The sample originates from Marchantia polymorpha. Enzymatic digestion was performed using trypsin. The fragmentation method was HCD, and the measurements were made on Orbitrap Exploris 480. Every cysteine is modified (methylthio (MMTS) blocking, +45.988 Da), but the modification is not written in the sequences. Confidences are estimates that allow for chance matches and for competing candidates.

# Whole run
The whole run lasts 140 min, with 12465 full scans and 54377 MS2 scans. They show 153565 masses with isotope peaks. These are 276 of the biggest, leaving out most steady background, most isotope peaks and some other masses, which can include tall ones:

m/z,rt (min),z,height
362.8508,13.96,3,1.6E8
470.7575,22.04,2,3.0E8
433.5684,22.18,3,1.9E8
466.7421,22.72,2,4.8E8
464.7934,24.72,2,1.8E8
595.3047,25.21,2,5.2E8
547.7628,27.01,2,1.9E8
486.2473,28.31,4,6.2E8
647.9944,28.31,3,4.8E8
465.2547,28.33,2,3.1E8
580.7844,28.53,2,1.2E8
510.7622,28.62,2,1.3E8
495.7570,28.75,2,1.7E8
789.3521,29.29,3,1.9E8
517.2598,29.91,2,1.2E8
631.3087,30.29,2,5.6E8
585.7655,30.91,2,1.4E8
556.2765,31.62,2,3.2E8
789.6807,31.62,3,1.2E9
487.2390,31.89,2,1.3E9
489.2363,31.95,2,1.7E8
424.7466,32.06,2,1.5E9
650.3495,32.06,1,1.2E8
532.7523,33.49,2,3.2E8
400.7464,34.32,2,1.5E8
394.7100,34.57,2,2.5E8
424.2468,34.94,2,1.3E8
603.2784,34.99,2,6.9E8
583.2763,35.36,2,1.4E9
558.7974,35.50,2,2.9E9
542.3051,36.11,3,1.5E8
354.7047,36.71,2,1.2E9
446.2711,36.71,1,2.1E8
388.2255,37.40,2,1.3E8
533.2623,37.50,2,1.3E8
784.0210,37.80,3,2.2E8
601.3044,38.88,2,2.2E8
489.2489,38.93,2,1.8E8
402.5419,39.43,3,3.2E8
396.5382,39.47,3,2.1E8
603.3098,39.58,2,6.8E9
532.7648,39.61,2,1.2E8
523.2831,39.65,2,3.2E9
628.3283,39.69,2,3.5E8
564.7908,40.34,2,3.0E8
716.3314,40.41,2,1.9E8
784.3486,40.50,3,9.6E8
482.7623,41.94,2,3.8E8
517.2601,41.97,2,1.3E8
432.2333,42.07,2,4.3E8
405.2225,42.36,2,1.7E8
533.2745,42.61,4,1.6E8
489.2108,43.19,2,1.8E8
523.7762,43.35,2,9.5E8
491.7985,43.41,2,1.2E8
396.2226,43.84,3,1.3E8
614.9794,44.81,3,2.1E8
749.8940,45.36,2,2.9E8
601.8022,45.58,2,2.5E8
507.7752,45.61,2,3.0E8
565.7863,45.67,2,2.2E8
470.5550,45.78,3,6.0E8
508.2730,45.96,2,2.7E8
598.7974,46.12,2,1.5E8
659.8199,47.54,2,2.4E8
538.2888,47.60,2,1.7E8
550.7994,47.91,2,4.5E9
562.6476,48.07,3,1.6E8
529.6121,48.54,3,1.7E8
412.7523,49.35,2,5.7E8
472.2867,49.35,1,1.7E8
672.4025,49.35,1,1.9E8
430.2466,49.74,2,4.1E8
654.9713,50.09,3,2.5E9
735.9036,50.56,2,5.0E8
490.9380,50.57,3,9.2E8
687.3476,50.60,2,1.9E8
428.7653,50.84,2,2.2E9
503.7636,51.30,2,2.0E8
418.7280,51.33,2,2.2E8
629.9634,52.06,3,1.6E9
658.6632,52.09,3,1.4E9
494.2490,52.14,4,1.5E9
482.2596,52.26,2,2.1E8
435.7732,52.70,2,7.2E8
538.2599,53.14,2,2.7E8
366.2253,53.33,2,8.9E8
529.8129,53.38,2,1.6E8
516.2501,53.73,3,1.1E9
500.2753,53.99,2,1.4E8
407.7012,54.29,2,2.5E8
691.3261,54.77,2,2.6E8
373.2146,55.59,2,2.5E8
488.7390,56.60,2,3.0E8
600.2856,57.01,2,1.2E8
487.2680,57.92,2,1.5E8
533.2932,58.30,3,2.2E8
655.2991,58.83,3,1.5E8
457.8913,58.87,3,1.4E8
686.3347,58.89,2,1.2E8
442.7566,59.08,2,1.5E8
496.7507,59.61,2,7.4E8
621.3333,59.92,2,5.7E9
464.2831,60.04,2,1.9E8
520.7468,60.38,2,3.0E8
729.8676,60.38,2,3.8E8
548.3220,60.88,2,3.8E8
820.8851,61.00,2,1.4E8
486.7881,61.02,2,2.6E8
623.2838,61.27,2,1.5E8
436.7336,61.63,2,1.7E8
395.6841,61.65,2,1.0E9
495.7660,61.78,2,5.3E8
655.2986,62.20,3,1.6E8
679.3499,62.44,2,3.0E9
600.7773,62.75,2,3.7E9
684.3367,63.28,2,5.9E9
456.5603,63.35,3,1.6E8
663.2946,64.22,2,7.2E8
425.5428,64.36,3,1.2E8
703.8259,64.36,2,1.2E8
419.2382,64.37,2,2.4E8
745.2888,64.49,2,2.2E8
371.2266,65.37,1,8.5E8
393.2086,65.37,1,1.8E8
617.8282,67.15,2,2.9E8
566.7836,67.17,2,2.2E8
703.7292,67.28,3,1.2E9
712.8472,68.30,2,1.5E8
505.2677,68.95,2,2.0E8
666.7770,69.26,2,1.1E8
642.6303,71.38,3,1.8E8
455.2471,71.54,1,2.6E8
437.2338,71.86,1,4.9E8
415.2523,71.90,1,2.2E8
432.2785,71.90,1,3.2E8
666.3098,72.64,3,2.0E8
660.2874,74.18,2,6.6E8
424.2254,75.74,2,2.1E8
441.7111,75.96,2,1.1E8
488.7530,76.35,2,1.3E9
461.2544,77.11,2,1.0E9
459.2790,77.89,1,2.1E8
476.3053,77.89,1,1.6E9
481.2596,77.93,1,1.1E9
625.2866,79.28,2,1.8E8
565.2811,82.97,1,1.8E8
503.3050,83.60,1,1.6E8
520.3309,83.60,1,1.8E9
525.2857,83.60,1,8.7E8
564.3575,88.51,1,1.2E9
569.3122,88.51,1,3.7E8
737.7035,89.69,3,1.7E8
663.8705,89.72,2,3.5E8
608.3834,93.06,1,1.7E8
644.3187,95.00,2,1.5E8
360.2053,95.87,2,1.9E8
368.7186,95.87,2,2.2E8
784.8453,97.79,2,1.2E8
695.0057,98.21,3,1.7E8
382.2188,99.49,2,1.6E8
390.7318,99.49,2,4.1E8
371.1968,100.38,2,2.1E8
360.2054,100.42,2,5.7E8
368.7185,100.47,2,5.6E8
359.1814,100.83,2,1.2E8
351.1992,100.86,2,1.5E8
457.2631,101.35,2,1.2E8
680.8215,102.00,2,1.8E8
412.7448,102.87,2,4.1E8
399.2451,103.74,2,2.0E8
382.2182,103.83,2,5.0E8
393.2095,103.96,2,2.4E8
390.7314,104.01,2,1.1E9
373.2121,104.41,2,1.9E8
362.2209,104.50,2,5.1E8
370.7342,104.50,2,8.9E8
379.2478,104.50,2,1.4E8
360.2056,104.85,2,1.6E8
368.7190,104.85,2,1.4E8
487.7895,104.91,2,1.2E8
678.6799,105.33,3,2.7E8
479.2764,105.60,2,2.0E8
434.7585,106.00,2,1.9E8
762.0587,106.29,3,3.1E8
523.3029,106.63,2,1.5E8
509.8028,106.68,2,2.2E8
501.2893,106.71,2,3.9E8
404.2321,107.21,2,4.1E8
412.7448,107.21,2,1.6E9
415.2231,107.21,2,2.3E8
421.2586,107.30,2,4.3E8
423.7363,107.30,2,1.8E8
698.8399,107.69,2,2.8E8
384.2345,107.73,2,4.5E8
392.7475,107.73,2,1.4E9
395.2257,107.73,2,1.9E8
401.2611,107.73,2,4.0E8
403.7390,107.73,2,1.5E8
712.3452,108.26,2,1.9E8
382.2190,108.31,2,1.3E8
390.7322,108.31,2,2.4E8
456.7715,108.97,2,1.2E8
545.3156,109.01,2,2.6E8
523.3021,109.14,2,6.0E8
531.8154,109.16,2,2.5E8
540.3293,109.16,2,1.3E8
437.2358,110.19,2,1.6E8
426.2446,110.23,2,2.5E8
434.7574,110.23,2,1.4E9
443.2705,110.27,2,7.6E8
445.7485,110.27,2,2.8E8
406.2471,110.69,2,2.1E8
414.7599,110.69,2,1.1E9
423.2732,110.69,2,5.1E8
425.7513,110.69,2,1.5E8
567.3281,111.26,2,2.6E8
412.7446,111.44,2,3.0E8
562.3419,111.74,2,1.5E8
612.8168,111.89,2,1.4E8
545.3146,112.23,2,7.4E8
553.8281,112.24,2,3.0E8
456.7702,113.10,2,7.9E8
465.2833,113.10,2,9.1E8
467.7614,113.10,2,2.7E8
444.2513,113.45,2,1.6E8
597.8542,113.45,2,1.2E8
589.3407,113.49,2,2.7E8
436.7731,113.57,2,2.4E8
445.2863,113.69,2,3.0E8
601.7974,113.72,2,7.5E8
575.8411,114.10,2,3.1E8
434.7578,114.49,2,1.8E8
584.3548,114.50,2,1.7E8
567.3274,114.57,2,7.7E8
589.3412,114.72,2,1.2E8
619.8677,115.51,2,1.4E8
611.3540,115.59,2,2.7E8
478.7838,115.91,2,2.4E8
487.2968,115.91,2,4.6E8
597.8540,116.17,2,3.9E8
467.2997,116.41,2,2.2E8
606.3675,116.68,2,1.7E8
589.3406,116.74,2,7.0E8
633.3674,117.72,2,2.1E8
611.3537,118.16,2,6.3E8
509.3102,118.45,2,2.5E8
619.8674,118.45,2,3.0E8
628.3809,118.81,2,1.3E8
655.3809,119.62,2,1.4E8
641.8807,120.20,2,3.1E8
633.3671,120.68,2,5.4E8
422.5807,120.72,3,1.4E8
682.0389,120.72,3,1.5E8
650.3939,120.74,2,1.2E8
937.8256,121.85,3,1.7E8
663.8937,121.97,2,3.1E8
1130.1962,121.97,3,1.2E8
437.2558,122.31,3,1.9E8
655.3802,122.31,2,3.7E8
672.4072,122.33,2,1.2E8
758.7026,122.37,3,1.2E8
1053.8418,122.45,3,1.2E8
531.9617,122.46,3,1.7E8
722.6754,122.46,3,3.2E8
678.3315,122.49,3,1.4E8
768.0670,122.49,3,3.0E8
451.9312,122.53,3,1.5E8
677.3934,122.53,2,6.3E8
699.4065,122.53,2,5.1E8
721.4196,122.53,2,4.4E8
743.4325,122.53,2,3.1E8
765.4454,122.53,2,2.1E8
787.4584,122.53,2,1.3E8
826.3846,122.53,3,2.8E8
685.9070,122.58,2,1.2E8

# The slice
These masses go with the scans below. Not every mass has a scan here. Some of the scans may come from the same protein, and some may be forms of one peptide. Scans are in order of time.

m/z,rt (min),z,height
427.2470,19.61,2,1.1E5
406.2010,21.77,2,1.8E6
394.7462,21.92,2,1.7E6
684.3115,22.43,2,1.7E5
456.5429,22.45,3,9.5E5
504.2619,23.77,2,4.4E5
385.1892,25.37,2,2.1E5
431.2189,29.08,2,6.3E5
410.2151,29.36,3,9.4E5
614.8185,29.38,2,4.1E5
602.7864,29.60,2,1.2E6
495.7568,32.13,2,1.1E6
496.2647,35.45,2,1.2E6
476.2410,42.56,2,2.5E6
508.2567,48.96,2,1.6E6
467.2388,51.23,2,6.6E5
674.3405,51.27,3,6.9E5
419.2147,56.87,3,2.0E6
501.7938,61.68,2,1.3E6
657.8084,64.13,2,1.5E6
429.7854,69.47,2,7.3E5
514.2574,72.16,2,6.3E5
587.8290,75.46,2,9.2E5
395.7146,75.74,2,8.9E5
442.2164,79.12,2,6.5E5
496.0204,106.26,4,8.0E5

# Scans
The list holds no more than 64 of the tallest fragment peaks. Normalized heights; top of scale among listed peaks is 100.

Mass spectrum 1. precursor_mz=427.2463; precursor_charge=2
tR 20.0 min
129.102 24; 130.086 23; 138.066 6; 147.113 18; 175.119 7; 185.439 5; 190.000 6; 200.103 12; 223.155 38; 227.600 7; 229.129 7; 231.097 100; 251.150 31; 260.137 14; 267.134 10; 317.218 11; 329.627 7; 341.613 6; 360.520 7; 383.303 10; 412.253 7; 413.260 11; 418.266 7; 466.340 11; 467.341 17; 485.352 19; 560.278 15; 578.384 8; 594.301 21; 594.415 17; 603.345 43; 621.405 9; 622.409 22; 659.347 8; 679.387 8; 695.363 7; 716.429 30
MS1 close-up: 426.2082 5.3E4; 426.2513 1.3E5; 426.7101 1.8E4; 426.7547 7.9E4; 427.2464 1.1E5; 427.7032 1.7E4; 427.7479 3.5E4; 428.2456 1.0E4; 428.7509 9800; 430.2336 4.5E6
Explained peaks:
603.345,y6
223.155,a2
251.150,b2
716.429,y7
129.102,y1-H2O
130.086,y1-NH3
594.301,b6
147.113,y1
260.137,b5-H2O^2
317.218,y3
418.266,y4
Best match: HLGQTGLK
Confidence: 95%

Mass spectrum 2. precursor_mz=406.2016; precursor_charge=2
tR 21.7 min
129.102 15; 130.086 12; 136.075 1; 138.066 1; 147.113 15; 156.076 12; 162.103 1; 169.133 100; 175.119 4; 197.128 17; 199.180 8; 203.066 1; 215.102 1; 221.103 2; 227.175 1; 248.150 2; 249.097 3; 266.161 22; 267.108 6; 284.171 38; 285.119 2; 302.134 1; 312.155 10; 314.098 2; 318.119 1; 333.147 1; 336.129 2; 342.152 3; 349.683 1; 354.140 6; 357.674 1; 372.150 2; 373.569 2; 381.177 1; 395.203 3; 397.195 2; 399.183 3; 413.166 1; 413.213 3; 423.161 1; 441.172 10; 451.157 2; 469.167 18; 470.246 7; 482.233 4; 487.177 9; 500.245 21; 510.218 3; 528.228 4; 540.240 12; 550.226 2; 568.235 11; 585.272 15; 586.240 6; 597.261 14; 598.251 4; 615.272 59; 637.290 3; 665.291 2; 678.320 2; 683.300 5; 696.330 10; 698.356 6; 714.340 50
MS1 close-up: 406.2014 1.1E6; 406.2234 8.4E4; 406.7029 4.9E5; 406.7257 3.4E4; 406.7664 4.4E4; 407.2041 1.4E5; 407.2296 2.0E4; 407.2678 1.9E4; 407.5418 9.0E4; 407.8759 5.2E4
Explained peaks:
169.133,a2
615.272,y5
714.340,y6
284.171,y2
266.161,y2-H2O
500.245,y4
469.167,internal DSEH
197.128,b2
129.102,y1-H2O
147.113,y1
597.261,y5-H2O
130.086,y1-NH3
312.155,b3
696.330,y6-H2O
267.108,internal EH
354.140,internal SEH
528.228,b5
482.233,y4-H2O
598.251,y5-NH3
395.203,y3-H2O
510.218,b5-H2O
413.213,y3
249.097,internal EH-H2O
637.290,a6
399.183,b4
665.291,b6
336.129,internal SEH-H2O
397.195,precursor-H2O^2
302.134,internal VDS
215.102,internal VD
203.066,internal DS
381.177,b4-H2O
333.147,b6^2
357.674,y6^2
Best match: PVDSEHK
Confidence: 99%

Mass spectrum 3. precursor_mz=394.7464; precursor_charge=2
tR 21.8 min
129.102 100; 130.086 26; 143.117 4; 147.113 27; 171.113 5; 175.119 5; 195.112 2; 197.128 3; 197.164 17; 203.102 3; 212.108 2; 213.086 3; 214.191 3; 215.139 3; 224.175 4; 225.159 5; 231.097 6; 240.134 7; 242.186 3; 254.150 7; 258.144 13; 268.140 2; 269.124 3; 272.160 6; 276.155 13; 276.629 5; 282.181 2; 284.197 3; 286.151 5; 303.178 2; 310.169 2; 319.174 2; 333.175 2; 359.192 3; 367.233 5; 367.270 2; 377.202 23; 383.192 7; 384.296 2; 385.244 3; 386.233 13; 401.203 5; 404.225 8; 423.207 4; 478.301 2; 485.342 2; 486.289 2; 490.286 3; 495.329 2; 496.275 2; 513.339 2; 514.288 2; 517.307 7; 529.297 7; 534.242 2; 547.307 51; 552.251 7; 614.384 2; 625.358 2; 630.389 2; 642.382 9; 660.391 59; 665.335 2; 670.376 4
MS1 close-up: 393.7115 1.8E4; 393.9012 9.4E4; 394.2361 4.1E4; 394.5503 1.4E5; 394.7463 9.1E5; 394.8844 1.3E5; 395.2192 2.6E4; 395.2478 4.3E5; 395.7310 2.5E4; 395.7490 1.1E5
Explained peaks:
129.102,y1-H2O
660.391,y6
547.307,y5
147.113,y1
130.086,y1-NH3
377.202,y3
258.144,y2-H2O
276.155,y2
386.233,precursor-NH3^2
642.382,b6
254.150,internal GLT-H2O
529.297,y5-H2O
272.160,internal GLT
231.097,internal TE
225.159,b2-NH3
401.203,internal GLTE
171.113,internal LG
224.175,b2-H2O
143.117,internal LG-CO
359.192,y3-H2O
215.139,internal LT
197.128,internal LT-H2O
490.286,y4
214.191,a2
284.197,internal LGL
385.244,internal LGLT
203.102,internal TE-CO
213.086,internal TE-H2O
242.186,b2
282.181,b3-NH3
513.339,b5
485.342,a5
614.384,a6
495.329,b5-H2O
625.358,b6-NH3
Best match: KLGLTEK
Confidence: 99%
Probable co-eluting peptide: ERHEILTQR (3+, m/z 394.55): y1 175.119, b2 286.151, y2 303.178, y3 404.225, b3 423.207, y4 517.307, b4 552.251, y5 630.389, b5 665.335

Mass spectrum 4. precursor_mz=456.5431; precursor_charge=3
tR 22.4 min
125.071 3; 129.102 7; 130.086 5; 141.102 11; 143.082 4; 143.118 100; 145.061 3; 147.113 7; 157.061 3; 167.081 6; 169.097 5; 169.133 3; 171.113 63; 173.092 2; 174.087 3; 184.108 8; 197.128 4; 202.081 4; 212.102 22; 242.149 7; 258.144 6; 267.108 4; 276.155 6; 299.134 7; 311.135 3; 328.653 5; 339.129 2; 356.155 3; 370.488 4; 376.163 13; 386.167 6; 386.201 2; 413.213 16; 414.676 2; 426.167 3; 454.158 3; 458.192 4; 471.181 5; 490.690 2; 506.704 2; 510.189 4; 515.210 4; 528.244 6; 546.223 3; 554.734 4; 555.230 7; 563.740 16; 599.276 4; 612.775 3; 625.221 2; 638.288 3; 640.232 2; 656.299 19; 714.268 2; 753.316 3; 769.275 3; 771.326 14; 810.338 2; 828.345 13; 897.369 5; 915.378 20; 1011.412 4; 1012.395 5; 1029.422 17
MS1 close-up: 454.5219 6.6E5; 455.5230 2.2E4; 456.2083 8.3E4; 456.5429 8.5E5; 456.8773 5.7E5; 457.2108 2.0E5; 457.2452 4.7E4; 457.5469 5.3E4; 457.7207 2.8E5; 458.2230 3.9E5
Explained peaks:
143.118,a2
171.113,b2
212.102,internal PN
915.378,y9
656.299,y6
1029.422,y10
563.740,y11^2
413.213,y3
771.326,y7
376.163,y11^3
828.345,y8
141.102,internal AP-CO
184.108,internal PN-CO
129.102,y1-H2O
555.230,y11-NH3^2
147.113,y1
299.134,internal PNS
242.149,b3
528.244,y4
276.155,y2
386.167,y7^2
258.144,y2-H2O
130.086,y1-NH3
328.653,y6^2
1012.395,y10-NH3
169.097,internal AP
471.181,internal PNSGN[Deamidated]
897.369,y9-H2O
267.108,internal HE
202.081,internal NS
1011.412,y10-H2O
554.734,y11-H2O^2
599.276,y5
458.192,y9^2
515.210,y10^2
174.087,internal NS-CO
356.155,internal PNSG
753.316,y7-H2O
638.288,y6-H2O
145.061,internal SG
414.676,y8^2
810.338,y8-H2O
506.704,y10-NH3^2
Best match: GLAPNSGN[Deamidated]GADHEK
Confidence: 99%

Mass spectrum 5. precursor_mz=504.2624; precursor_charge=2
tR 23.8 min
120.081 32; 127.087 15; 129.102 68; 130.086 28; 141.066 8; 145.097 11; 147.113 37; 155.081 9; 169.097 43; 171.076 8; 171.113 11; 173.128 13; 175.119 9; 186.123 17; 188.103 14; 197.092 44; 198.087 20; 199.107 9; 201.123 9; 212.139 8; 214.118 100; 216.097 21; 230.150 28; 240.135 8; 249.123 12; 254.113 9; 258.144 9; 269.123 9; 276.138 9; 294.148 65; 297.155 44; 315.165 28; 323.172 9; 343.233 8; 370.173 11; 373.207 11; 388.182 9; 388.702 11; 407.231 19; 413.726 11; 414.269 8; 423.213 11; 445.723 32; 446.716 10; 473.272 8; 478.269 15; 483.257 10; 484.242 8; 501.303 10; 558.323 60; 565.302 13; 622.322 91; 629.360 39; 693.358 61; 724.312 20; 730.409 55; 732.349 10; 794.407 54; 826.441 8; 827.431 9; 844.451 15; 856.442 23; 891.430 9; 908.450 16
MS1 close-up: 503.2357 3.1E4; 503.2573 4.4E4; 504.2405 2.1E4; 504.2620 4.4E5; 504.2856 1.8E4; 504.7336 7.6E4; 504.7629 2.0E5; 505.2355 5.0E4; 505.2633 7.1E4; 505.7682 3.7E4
Explained peaks:
214.118,b2
622.322,y6
129.102,y1-H2O
294.148,y2
693.358,y7
558.323,y6-CH4SO
730.409,y8-CH4SO
794.407,y8
297.155,b3-H2O
197.092,b2-NH3
629.360,y7-CH4SO
147.113,y1
445.723,y9-H2O^2
130.086,y1-NH3
315.165,b3
230.150,y2-CH4SO
216.097,internal NT
198.087,internal NT-H2O
407.231,y3
186.123,a2
908.450,y9
844.451,y9-CH4SO
478.269,y4
188.103,internal NT-CO
565.302,y5
388.702,y8-H2O^2
501.303,y5-CH4SO
891.430,y9-NH3
276.138,y2-H2O
343.233,y3-CH4SO
414.269,y4-CH4SO
Best match: VNTAGSAIM[Oxidation]K
Confidence: 99%

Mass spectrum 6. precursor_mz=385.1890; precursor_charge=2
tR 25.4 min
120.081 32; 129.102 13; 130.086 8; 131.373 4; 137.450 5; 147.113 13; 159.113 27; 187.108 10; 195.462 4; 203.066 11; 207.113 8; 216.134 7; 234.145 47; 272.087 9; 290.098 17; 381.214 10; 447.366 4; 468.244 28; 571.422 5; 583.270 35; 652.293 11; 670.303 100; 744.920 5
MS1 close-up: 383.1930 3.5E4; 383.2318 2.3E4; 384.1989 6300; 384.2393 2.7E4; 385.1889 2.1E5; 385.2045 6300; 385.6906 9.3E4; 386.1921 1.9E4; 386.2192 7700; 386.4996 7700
Explained peaks:
670.303,y6
234.145,y2
583.270,y5
120.081,F immonium
468.244,y4
159.113,a2
290.098,internal SDS
147.113,y1
129.102,y1-H2O
652.293,y6-H2O
203.066,internal SD
381.214,y3
187.108,b2
272.087,internal SDS-H2O
130.086,y1-NH3
216.134,y2-H2O
Best match: VSDSFSK
Confidence: 99%

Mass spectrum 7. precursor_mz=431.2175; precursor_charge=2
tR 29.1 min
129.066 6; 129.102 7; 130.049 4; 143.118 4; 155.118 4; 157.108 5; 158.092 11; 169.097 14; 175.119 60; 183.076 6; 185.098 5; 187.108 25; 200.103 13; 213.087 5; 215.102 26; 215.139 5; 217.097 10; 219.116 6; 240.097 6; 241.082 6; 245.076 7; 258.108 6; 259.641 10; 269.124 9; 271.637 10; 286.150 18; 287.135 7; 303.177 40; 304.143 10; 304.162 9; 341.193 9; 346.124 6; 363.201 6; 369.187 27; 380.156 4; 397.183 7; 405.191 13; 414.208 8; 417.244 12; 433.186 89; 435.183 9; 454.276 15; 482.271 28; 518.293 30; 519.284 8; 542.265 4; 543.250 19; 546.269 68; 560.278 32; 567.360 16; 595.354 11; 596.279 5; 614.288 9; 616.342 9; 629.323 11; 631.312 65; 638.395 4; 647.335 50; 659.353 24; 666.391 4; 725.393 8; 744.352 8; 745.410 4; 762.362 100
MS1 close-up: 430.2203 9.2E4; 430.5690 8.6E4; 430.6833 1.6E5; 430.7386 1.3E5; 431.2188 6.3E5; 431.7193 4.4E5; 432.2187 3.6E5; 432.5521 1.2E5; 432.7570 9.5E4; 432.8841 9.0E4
Explained peaks:
762.362,y6
175.119,y1
647.335,y5
518.293,y4
215.102,b2
187.108,a2
286.150,y2-H2O
417.244,y3
629.323,y5-H2O
158.092,y1-NH3
304.162,y2
744.352,y6-H2O
287.135,y2-NH3
346.124,internal DET
157.108,y1-H2O
Best match: VDETIER
Confidence: 99%
Probable co-eluting peptide: RM[Oxidation]ELIAQEQR (3+, m/z 430.56): y2 303.177, b2 304.143, b3 433.186, b4 546.269, y4 560.278, y5 631.312, b5 659.353

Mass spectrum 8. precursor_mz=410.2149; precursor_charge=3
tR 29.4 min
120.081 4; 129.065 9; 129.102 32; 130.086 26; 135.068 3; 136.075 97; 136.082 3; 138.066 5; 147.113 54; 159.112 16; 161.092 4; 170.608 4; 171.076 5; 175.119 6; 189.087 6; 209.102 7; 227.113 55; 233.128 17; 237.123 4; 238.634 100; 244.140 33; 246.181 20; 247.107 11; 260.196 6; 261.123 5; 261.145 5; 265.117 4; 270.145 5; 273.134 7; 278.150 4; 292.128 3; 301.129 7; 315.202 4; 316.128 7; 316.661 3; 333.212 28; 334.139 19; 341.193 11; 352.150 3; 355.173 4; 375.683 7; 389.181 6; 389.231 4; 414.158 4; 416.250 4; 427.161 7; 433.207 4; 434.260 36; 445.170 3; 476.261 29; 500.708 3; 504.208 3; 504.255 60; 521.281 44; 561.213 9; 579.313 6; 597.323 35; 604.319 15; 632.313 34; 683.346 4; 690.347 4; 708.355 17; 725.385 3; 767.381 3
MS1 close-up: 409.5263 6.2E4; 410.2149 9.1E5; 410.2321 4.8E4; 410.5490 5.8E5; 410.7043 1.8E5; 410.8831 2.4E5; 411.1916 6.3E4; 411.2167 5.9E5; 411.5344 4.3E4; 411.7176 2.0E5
Explained peaks:
136.075,Y immonium
504.255,b4
227.113,b2-NH3
147.113,y1
434.260,y4
597.323,y5
632.313,b5
244.140,b2
129.102,y1-H2O
476.261,a4
333.212,y3
130.086,y1-NH3
246.181,y2
334.139,internal YTS-H2O
708.355,y6-NH3
233.128,internal PY-CO
604.319,a5
341.193,b3
247.107,internal YT-H2O
389.181,internal PYQ
579.313,y5-H2O
189.087,internal TS
171.076,internal TS-H2O
261.123,internal PY
416.250,y4-H2O
237.123,internal YT-CO
161.092,internal TS-CO
265.117,internal YT
315.202,y3-H2O
316.661,b5^2
352.150,internal YTS
725.385,y6
292.128,internal YQ
Best match: SRPYQYTSVK
Confidence: 99%

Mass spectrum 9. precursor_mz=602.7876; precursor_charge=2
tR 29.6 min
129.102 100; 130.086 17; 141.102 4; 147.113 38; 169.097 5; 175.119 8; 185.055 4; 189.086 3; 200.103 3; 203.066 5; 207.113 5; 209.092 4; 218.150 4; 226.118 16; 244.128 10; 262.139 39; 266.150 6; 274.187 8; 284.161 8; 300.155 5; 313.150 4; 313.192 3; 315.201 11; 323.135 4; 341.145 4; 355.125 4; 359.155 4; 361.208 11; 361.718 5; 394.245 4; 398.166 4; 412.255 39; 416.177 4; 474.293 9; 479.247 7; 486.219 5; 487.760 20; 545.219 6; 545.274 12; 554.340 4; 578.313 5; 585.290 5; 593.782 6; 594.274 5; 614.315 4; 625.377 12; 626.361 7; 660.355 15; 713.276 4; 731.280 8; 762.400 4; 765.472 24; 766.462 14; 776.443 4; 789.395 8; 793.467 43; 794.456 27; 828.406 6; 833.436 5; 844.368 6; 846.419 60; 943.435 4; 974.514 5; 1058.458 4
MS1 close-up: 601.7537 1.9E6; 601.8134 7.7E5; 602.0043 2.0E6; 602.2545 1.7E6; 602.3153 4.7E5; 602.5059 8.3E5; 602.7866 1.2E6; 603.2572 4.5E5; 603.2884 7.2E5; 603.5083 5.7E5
Explained peaks:
129.102,y1-H2O
846.419,y8
262.139,y2
147.113,y1
487.760,y9^2
130.086,y1-NH3
660.355,y6
545.274,y10^2
361.208,y3
244.128,y2-H2O
474.293,y4
789.395,y7
731.280,b7
479.247,y9-NH3^2
593.782,precursor-H2O^2
545.219,b5
828.406,y8-H2O
844.368,b8
300.155,internal GEL
594.274,precursor-NH3^2
203.066,a2
974.514,y9
416.177,b4
943.435,b9
341.145,b3-H2O
398.166,b4-H2O
713.276,b7-H2O
1058.458,b10
359.155,b3
Best match: DDKGEGELVDK
Confidence: 99%

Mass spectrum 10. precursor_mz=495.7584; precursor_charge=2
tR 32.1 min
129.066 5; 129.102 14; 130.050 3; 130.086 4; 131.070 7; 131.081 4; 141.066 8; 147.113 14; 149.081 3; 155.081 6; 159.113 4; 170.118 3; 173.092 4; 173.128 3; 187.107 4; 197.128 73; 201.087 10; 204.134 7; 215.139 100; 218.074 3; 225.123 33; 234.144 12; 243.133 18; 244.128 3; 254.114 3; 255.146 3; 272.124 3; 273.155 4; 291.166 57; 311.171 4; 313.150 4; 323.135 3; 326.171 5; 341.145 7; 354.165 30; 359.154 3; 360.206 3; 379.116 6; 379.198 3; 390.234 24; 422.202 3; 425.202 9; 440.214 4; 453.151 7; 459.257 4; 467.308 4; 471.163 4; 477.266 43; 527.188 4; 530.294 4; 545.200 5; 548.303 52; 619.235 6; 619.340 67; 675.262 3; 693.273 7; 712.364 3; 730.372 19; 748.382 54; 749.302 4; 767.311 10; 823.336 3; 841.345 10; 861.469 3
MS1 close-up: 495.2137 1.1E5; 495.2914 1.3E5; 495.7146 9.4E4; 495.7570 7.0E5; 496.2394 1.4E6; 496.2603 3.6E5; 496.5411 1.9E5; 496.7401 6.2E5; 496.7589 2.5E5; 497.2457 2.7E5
Explained peaks:
215.139,a2
619.340,y7
291.166,y3
748.382,y8
548.303,y6
477.266,y5
225.123,b2-H2O
354.165,b3-H2O
390.234,y4
730.372,y8-H2O
243.133,b2
147.113,y1
129.102,y1-H2O
234.144,y2
201.087,internal EA
425.202,b4-H2O
130.086,y1-NH3
173.092,internal EA-CO
459.257,y5-H2O
530.294,y6-H2O
273.155,y3-H2O
187.107,internal SV
159.113,internal SV-CO
861.469,y9
244.128,internal SVG
272.124,internal EAA
359.154,internal EAAS
254.114,internal EAA-H2O
Best match: ELEAASVGSK
Confidence: 99%

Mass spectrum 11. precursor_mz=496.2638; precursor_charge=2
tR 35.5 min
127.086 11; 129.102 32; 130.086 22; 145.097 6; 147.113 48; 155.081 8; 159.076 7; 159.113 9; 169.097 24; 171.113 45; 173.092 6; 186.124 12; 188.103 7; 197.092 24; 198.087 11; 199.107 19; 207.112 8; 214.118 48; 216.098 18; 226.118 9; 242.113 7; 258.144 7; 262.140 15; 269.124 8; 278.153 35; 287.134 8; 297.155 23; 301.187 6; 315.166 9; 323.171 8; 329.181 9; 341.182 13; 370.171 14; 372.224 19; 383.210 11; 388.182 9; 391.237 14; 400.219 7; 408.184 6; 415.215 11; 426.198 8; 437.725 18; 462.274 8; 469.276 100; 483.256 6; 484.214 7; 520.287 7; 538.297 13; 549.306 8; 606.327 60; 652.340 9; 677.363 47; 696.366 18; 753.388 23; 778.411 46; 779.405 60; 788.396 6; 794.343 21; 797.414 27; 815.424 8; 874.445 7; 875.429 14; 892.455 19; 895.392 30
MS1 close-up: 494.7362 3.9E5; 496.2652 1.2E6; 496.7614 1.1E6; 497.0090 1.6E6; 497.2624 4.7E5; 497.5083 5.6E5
Relative to scan 5, the neutral mass is about 16.00 Da lighter. Recurring here: that scan's b2, b3 and y1. Moved by the same mass: scan 5's y2 to 278.153, y3 to 391.237, y4 to 462.274, y5 to 549.306, y6 to 606.327.
Explained peaks:
606.327,y6
147.113,y1
214.118,b2
677.363,y7
778.411,y8
278.153,y2
129.102,y1-H2O
197.092,b2-NH3
297.155,b3-H2O
130.086,y1-NH3
892.455,y9
437.725,y9-H2O^2
696.366,b8-H2O
216.098,internal NT
391.237,y3
875.429,y9-NH3
186.124,a2
198.087,internal NT-H2O
315.166,b3
329.181,internal GSAI
287.134,internal NTA
269.124,internal NTA-H2O
155.081,internal TA-H2O
462.274,y4
426.198,b5-NH3
549.306,y5
188.103,internal NT-CO
159.076,internal SA
874.445,y9-H2O
145.097,internal TA-CO
173.092,internal TA
Best match: VNTAGSAIMK
Confidence: 99%

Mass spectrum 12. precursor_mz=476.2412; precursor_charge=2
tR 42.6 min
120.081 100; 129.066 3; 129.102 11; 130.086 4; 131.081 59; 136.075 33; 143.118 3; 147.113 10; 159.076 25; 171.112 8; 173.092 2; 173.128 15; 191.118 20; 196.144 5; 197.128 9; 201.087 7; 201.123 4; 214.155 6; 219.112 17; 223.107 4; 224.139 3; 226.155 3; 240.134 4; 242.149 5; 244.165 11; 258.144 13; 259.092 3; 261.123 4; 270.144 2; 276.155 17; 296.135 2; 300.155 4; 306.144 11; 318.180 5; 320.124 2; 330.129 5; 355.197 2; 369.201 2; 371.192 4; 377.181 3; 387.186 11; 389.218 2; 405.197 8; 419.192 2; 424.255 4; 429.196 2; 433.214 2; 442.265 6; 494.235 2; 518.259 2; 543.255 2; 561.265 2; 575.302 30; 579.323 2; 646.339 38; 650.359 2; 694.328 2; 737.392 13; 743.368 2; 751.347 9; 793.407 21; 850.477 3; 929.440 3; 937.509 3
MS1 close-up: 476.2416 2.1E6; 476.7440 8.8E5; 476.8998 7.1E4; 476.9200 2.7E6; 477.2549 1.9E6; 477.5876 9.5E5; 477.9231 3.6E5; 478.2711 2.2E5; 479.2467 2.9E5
Explained peaks:
120.081,F immonium
131.081,a2
646.339,y6
575.302,y5
159.076,b2
793.407,y7
191.118,internal AF-CO
276.155,y2
219.112,internal AF
258.144,y2-H2O
387.186,y3-H2O
306.144,b3
129.102,y1-H2O
147.113,y1
171.112,internal AV
405.197,y3
201.087,internal AE
330.129,internal AEE
242.149,internal AVA
318.180,internal FAV
130.086,y1-NH3
371.192,internal AVAE
300.155,internal VAE
143.118,internal AV-CO
377.181,b4
259.092,internal EE
429.196,internal VAEE
389.218,internal AFAV
173.092,internal AE-CO
Best match: SAFAVAEEK
Confidence: 99%

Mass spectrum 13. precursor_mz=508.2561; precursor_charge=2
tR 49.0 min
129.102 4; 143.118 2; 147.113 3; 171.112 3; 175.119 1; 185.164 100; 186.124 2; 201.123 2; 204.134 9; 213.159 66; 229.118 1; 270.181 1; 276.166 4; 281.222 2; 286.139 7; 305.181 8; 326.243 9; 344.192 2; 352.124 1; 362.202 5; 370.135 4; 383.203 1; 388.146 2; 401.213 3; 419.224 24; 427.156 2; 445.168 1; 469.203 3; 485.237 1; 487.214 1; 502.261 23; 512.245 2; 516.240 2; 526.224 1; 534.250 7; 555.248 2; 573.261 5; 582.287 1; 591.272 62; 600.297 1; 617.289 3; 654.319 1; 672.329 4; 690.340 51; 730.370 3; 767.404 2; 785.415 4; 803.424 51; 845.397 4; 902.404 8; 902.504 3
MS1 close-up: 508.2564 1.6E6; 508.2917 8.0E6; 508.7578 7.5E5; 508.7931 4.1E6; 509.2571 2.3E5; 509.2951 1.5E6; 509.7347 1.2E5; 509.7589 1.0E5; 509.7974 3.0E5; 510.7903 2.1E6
Explained peaks:
502.261,y4
286.139,b3
276.166,y2
845.397,y7
617.289,y5
171.112,b2
730.370,y6
143.118,a2
485.237,y4-NH3
175.119,y1
Best match: LGDLDPETR
Confidence: 90%

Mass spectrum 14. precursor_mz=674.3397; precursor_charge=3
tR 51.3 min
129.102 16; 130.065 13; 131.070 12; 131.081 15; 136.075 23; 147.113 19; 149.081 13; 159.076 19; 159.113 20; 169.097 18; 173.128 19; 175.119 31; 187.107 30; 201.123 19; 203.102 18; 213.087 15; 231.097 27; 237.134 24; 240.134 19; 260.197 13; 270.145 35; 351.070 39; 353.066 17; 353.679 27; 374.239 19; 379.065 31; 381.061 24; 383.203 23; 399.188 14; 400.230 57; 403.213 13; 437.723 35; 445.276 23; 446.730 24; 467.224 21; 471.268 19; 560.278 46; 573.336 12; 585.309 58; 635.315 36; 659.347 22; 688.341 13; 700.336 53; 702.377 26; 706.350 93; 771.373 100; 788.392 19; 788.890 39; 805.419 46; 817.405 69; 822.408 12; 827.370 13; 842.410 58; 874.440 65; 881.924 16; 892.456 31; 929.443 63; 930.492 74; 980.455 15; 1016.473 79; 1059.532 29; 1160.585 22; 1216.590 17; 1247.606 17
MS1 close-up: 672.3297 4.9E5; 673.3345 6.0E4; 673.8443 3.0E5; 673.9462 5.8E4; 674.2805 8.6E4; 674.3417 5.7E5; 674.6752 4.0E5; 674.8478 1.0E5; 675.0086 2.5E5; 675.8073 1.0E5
Explained peaks:
771.373,y7
706.350,b7
1016.473,y10
874.440,b9-H2O
929.443,y9
842.410,y8
585.309,y5
400.230,y3
700.336,y6
805.419,b8
635.315,b6
437.723,b9-H2O^2
892.456,b9
175.119,y1
187.107,internal VS
353.679,b7^2
231.097,internal TE
446.730,b9^2
237.134,b2
383.203,y3-NH3
467.224,b4
159.113,internal VS-CO
240.134,internal PAA
471.268,y4
201.123,internal SL
173.128,internal SL-CO
159.076,internal SA
203.102,internal TE-CO
169.097,internal PA
1216.590,y12
213.087,internal TE-H2O
131.081,internal SA-CO
399.188,internal TEPA
688.341,b7-H2O
403.213,b8^2
Best match: VHTEPAAVSLSSAADNAPQR
Confidence: 99%

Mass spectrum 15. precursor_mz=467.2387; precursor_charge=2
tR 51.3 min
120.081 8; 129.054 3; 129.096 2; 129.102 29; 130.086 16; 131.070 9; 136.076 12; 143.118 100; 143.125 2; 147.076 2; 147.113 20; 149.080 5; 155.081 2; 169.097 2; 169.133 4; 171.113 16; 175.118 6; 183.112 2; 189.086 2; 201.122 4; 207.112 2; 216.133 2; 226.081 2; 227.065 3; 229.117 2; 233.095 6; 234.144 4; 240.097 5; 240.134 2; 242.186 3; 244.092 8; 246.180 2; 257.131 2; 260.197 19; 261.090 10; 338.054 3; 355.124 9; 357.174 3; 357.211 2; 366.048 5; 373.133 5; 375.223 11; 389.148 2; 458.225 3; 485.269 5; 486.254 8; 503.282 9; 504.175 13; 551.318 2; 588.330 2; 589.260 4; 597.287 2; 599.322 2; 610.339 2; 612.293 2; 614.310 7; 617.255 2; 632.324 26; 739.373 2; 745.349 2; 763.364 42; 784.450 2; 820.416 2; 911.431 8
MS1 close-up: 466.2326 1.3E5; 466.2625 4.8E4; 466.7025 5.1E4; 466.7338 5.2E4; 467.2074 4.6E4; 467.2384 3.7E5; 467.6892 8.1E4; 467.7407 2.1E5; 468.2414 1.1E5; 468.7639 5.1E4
Explained peaks:
143.118,a2
763.364,y6
129.102,y1-H2O
632.324,y5
147.113,y1
260.197,y2
171.113,b2
130.086,y1-NH3
504.175,internal MEQD
375.223,y3
261.090,internal ME
355.124,internal EQD-H2O
503.282,y4
486.254,y4-NH3
244.092,internal QD
614.310,y5-H2O
233.095,internal ME-CO
485.269,y4-H2O
373.133,internal EQD
201.122,internal DL-CO
242.186,y2-H2O
357.174,internal QDL
389.148,internal MEQ
229.117,internal DL
357.211,y3-H2O
745.349,y6-H2O
Best match: GLMEQDLK
Confidence: 99%

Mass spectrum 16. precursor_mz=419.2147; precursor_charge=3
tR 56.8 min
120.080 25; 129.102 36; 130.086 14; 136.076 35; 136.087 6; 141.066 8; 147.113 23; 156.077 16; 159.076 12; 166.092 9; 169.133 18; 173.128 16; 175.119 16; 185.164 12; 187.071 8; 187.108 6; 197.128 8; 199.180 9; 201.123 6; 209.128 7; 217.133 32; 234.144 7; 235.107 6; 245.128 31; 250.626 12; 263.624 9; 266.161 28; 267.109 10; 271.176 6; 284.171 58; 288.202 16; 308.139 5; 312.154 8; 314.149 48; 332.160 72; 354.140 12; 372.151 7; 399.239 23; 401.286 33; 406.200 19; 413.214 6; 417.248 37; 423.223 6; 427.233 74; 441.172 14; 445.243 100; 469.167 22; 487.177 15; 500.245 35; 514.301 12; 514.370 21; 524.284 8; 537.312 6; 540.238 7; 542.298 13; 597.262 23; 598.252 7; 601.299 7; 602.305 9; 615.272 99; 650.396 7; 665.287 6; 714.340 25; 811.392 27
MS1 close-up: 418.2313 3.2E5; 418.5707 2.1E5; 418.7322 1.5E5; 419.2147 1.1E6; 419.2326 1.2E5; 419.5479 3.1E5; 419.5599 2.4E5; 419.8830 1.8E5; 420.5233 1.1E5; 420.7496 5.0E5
Compared with scan 2, this peptide measures about 444.23 Da heavier. The peaks in common include that scan's y1, y2, y3, y4, y5 and y6.
Explained peaks:
445.243,b4
615.272,y5
427.233,b4-H2O
332.160,b3
284.171,y2
314.149,b3-H2O
417.248,a4
129.102,y1-H2O
500.245,y4
217.133,a2
245.128,b2
266.161,y2-H2O
811.392,y7
714.340,y6
120.080,F immonium
147.113,y1
597.262,y5-H2O
469.167,internal DSEH
406.200,y7^2
169.133,internal PV-CO
173.128,internal SL-CO
130.086,y1-NH3
542.298,b5
250.626,y4^2
514.301,a5
354.140,internal SEH
267.109,internal EH
524.284,b5-H2O
197.128,internal PV
312.154,internal PVD
598.252,y5-NH3
665.287,internal PVDSEH
413.214,y3
235.107,internal FS
201.123,internal SL
308.139,y5^2
Best match: PFSLPVDSEHK
Confidence: 99%

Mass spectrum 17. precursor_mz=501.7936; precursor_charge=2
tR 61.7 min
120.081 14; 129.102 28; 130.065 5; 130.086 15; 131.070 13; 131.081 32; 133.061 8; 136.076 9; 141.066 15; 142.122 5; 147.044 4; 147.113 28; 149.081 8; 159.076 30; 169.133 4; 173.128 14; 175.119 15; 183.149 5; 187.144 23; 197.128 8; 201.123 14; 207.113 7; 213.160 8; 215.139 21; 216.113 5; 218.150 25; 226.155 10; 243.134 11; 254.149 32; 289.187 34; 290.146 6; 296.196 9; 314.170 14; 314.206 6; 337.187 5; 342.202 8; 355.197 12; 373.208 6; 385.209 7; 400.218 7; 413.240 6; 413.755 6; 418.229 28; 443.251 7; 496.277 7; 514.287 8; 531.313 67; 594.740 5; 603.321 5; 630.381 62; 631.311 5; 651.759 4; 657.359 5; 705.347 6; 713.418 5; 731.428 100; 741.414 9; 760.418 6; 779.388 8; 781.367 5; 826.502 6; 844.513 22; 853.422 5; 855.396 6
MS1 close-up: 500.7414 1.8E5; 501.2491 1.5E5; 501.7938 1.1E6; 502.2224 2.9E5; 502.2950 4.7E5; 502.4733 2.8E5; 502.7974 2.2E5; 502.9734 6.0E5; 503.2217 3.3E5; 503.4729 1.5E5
Explained peaks:
731.428,y7
531.313,y5
630.381,y6
289.187,y3
131.081,a2
254.149,b3-H2O
159.076,b2
129.102,y1-H2O
147.113,y1
418.229,y4
218.150,y2
187.144,internal TL-CO
844.513,y8
215.139,internal TL
130.086,y1-NH3
141.066,b2-H2O
314.170,internal LEA
201.123,y2-NH3
355.197,b4-H2O
243.134,internal LE
296.196,internal LTV-H2O
342.202,internal VLE
197.128,internal TL-H2O
514.287,y5-NH3
213.160,internal VL
400.218,y4-H2O
443.251,internal TVLE
385.209,internal LEAA
373.208,b4
413.755,y8-H2O^2
314.206,internal LTV
413.240,internal VLEA
826.502,y8-H2O
713.418,y7-H2O
Best match: GTLTVLEAAK
Confidence: 99%

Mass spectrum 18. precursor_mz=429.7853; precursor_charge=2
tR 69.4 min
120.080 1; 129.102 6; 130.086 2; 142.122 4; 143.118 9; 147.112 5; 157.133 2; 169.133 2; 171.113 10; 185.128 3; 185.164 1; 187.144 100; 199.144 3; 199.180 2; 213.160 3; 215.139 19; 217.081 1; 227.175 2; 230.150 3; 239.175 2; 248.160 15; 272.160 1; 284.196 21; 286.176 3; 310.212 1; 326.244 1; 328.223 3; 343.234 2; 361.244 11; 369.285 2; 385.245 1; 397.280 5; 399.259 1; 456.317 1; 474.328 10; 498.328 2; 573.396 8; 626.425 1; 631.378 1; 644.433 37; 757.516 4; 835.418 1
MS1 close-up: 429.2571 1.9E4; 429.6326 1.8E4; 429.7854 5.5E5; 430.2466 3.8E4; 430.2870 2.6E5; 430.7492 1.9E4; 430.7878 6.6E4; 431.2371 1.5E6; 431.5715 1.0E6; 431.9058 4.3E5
Explained peaks:
187.144,a2
644.433,y6
284.196,internal LAV
215.139,b2
248.160,y2
361.244,y3
474.328,y4
171.113,internal AV
143.118,internal AV-CO
573.396,y5
129.102,y1-H2O
397.280,internal LAVL
147.112,y1
757.516,y7
286.176,b3
213.160,internal VL
185.128,internal LA
230.150,y2-H2O
328.223,internal LLT
227.175,internal LL
157.133,internal LA-CO
498.328,b5
199.180,internal LL-CO
130.086,y1-NH3
343.234,y3-H2O
326.244,internal VLL
310.212,internal LLT-H2O
626.425,y6-H2O
385.245,b4
456.317,y4-H2O
185.164,internal VL-CO
Best match: TLAVLLTK
Confidence: 99%

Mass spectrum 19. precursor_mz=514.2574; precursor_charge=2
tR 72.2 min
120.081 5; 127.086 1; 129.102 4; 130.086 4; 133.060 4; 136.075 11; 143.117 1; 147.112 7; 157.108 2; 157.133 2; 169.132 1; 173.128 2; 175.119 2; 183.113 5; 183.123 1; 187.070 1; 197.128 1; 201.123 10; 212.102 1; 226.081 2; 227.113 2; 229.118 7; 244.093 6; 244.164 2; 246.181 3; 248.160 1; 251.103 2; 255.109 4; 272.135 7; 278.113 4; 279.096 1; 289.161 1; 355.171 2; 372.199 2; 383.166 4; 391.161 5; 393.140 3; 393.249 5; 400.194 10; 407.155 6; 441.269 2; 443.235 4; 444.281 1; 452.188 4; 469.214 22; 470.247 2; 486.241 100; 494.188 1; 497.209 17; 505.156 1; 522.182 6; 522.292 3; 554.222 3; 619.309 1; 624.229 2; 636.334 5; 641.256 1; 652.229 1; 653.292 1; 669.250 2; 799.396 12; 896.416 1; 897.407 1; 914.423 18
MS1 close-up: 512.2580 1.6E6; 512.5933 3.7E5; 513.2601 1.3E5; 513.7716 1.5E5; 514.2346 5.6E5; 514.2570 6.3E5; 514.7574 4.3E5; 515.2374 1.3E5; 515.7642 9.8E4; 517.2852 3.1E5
Explained peaks:
914.423,y7
799.396,y6
136.075,Y immonium
201.123,a2
229.118,b2
147.112,y1
522.182,internal DYNE
407.155,internal YNE
120.081,F immonium
636.334,y5
393.249,y3
391.161,internal NEF
129.102,y1-H2O
130.086,y1-NH3
246.181,y2
522.292,y4
554.222,internal YNEF
393.140,internal DYN
896.416,y7-H2O
619.309,y5-NH3
Best match: IDYNEFVK
Confidence: 99%

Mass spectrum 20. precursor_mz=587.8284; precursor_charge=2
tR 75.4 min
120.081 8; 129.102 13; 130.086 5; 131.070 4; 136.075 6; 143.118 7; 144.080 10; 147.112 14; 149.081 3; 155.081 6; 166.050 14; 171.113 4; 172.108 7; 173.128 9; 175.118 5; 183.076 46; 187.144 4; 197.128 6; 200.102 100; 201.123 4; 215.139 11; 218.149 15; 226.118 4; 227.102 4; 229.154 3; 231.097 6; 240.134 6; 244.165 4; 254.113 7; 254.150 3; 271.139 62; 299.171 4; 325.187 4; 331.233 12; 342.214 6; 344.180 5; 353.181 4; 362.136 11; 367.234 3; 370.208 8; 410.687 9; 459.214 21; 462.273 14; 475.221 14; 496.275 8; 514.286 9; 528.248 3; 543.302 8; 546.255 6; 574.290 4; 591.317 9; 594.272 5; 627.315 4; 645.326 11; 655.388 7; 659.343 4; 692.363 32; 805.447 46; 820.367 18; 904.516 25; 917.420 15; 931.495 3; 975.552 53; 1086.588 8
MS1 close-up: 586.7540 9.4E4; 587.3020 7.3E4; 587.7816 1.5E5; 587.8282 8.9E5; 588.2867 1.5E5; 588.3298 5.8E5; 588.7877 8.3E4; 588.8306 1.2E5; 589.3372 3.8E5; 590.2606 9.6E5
Explained peaks:
200.102,b2
271.139,b3
975.552,y9
183.076,b2-NH3
805.447,y7
692.363,y6
904.516,y8
218.149,y2
462.273,y4
147.112,y1
475.221,internal ITEM
129.102,y1-H2O
331.233,y3
362.136,internal TEM
215.139,internal IT
591.317,y5
370.208,b4
543.302,y10-H2O^2
1086.588,y10-NH3
254.113,b3-NH3
143.118,internal AV-CO
172.108,a2
197.128,internal IT-H2O
231.097,internal TE
342.214,a4
130.086,y1-NH3
344.180,internal ITE
171.113,internal AV
187.144,internal IT-CO
299.171,internal QAV
574.290,y5-NH3
353.181,b4-NH3
201.123,y2-NH3
Best match: AQAVITEMLAK
Confidence: 99%

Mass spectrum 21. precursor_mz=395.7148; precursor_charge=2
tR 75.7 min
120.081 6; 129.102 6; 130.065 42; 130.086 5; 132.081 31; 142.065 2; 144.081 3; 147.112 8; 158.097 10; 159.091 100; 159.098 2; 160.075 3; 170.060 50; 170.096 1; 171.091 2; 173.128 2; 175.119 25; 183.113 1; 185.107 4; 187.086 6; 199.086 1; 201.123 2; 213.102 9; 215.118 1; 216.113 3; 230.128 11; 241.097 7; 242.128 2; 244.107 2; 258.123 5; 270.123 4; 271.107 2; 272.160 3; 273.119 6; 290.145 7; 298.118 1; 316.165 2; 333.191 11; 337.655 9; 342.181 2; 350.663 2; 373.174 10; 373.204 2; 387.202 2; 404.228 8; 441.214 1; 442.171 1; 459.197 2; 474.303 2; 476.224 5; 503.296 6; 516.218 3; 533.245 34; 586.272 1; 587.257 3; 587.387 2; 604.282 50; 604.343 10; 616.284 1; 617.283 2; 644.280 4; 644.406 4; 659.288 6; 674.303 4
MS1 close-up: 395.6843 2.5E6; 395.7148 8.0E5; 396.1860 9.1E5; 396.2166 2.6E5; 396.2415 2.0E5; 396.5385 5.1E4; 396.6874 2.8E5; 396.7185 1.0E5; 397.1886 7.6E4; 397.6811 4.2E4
Explained peaks: no assignments
Best match: no peptide assigned

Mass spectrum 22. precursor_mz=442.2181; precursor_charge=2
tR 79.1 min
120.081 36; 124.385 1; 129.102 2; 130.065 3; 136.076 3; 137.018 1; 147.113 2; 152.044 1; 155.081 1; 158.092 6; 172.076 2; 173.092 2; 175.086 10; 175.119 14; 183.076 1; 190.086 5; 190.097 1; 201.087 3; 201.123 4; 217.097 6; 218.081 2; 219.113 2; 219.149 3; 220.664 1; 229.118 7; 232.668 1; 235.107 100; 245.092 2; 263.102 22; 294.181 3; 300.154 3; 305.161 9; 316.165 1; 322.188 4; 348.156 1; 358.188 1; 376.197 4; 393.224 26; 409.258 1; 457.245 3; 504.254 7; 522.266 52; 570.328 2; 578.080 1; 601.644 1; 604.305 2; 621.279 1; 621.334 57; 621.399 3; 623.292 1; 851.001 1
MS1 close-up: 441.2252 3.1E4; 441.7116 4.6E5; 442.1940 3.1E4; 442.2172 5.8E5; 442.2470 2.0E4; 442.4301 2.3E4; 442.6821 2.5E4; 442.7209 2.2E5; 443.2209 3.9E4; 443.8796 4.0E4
Explained peaks:
235.107,a2
621.334,y5
522.266,y4
120.081,F immonium
393.224,y3
263.102,b2
175.119,y1
305.161,y2-NH3
229.118,internal VE
504.254,y4-H2O
158.092,y1-NH3
322.188,y2
201.123,internal VE-CO
376.197,y3-NH3
300.154,internal VEA
201.087,internal EA
219.113,internal AF
245.092,b2-H2O
173.092,internal EA-CO
604.305,y5-NH3
183.076,internal EA-H2O
348.156,internal EAF
Best match: DFVEAFR
Confidence: 90%

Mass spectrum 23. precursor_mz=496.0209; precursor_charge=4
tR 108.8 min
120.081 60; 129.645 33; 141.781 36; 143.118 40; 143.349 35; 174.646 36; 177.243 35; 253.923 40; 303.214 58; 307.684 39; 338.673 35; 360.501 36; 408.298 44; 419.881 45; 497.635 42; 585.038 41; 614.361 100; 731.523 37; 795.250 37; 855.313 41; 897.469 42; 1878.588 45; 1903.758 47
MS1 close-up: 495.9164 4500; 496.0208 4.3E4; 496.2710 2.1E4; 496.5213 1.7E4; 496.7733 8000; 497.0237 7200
Explained peaks: no assignments
Best match: no reliable match

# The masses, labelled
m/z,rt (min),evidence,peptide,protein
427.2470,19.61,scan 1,HLGQTGLK,Probable voltage-gated potassium channel subunit beta (A0A176VXZ8)
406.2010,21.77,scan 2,PVDSEHK,Nitrate/nitrite transporter (A0A176WRI5)
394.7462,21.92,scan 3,KLGLTEK,RRM domain-containing protein (A0A176WQD7)
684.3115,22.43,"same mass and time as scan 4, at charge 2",GLAPNSGN[Deamidated]GADHEK,CS domain-containing protein (A0A176VQ92)
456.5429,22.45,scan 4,GLAPNSGN[Deamidated]GADHEK,CS domain-containing protein (A0A176VQ92)
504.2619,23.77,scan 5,VNTAGSAIM[Oxidation]K,RRM domain-containing protein (A0A176WQD7)
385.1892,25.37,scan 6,VSDSFSK,Nitrate/nitrite transporter (A0A176WRI5)
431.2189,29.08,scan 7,VDETIER,"a variant or close relative of 6-phosphogluconate dehydrogenase, decarboxylating (A0AAF6BSN3)"
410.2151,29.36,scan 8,SRPYQYTSVK,ABC transporter domain-containing protein (A0AAF6B743)
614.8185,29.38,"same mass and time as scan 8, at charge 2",SRPYQYTSVK,ABC transporter domain-containing protein (A0AAF6B743)
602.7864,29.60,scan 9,DDKGEGELVDK,"6-phosphogluconate dehydrogenase, decarboxylating (A0AAF6BSN3)"
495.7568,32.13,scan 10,ELEAASVGSK,CS domain-containing protein (A0A176VQ92)
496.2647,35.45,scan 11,VNTAGSAIMK,RRM domain-containing protein (A0A176WQD7)
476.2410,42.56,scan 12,SAFAVAEEK,RRM domain-containing protein (A0A176WQD7)
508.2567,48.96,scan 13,LGDLDPETR,CS domain-containing protein (A0A176VQ92)
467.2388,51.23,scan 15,GLMEQDLK,protein-synthesizing GTPase (A0A176VKA8)
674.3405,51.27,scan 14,VHTEPAAVSLSSAADNAPQR,RRM domain-containing protein (A0A176WQD7)
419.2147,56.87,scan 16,PFSLPVDSEHK,Nitrate/nitrite transporter (A0A176WRI5)
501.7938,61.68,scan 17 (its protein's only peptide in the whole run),GTLTVLEAAK,NAD-dependent epimerase/dehydratase domain-containing protein (A0A176WGH7) (rests on one peptide)
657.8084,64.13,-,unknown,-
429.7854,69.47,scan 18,TLAVLLTK,CS domain-containing protein (A0A176VQ92)
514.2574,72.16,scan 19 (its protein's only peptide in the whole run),IDYNEFVK,non-specific serine/threonine protein kinase (A0A176WDV6) (rests on one peptide)
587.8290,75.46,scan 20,AQAVITEMLAK,RRM domain-containing protein (A0A176WQD7)
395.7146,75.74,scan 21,unknown,-
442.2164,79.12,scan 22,DFVEAFR,ABC transporter domain-containing protein (A0AAF6B743)
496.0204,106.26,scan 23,unknown,-

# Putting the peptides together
- Scans 2, 6 and 16: 3 peptides of Nitrate/nitrite transporter (AXG93_1587s1330, A0A176WRI5). These scans cover residues 44-54 and 271-277 of its 529 residues.
- Scans 3, 5, 11, 12, 14 and 20: 5 peptides of RRM domain-containing protein (AXG93_2528s1180, A0A176WQD7). These scans cover residues 226-236, 271-277, 304-322 and 379-398 of its 431 residues.
- Scans 4, 10, 13 and 18: 4 peptides of CS domain-containing protein (AXG93_4697s1080, A0A176VQ92). These scans cover residues 107-116, 177-190, 257-264 and 293-301 of its 348 residues.
- Scans 7 and 9: 2 peptides of 6-phosphogluconate dehydrogenase, decarboxylating (Mp_6g16320, A0AAF6BSN3) or of its close relatives.
- Scans 8 and 22: 2 peptides of ABC transporter domain-containing protein (Mp_4g06670, A0AAF6B743). These scans cover residues 474-490 of its 1501 residues.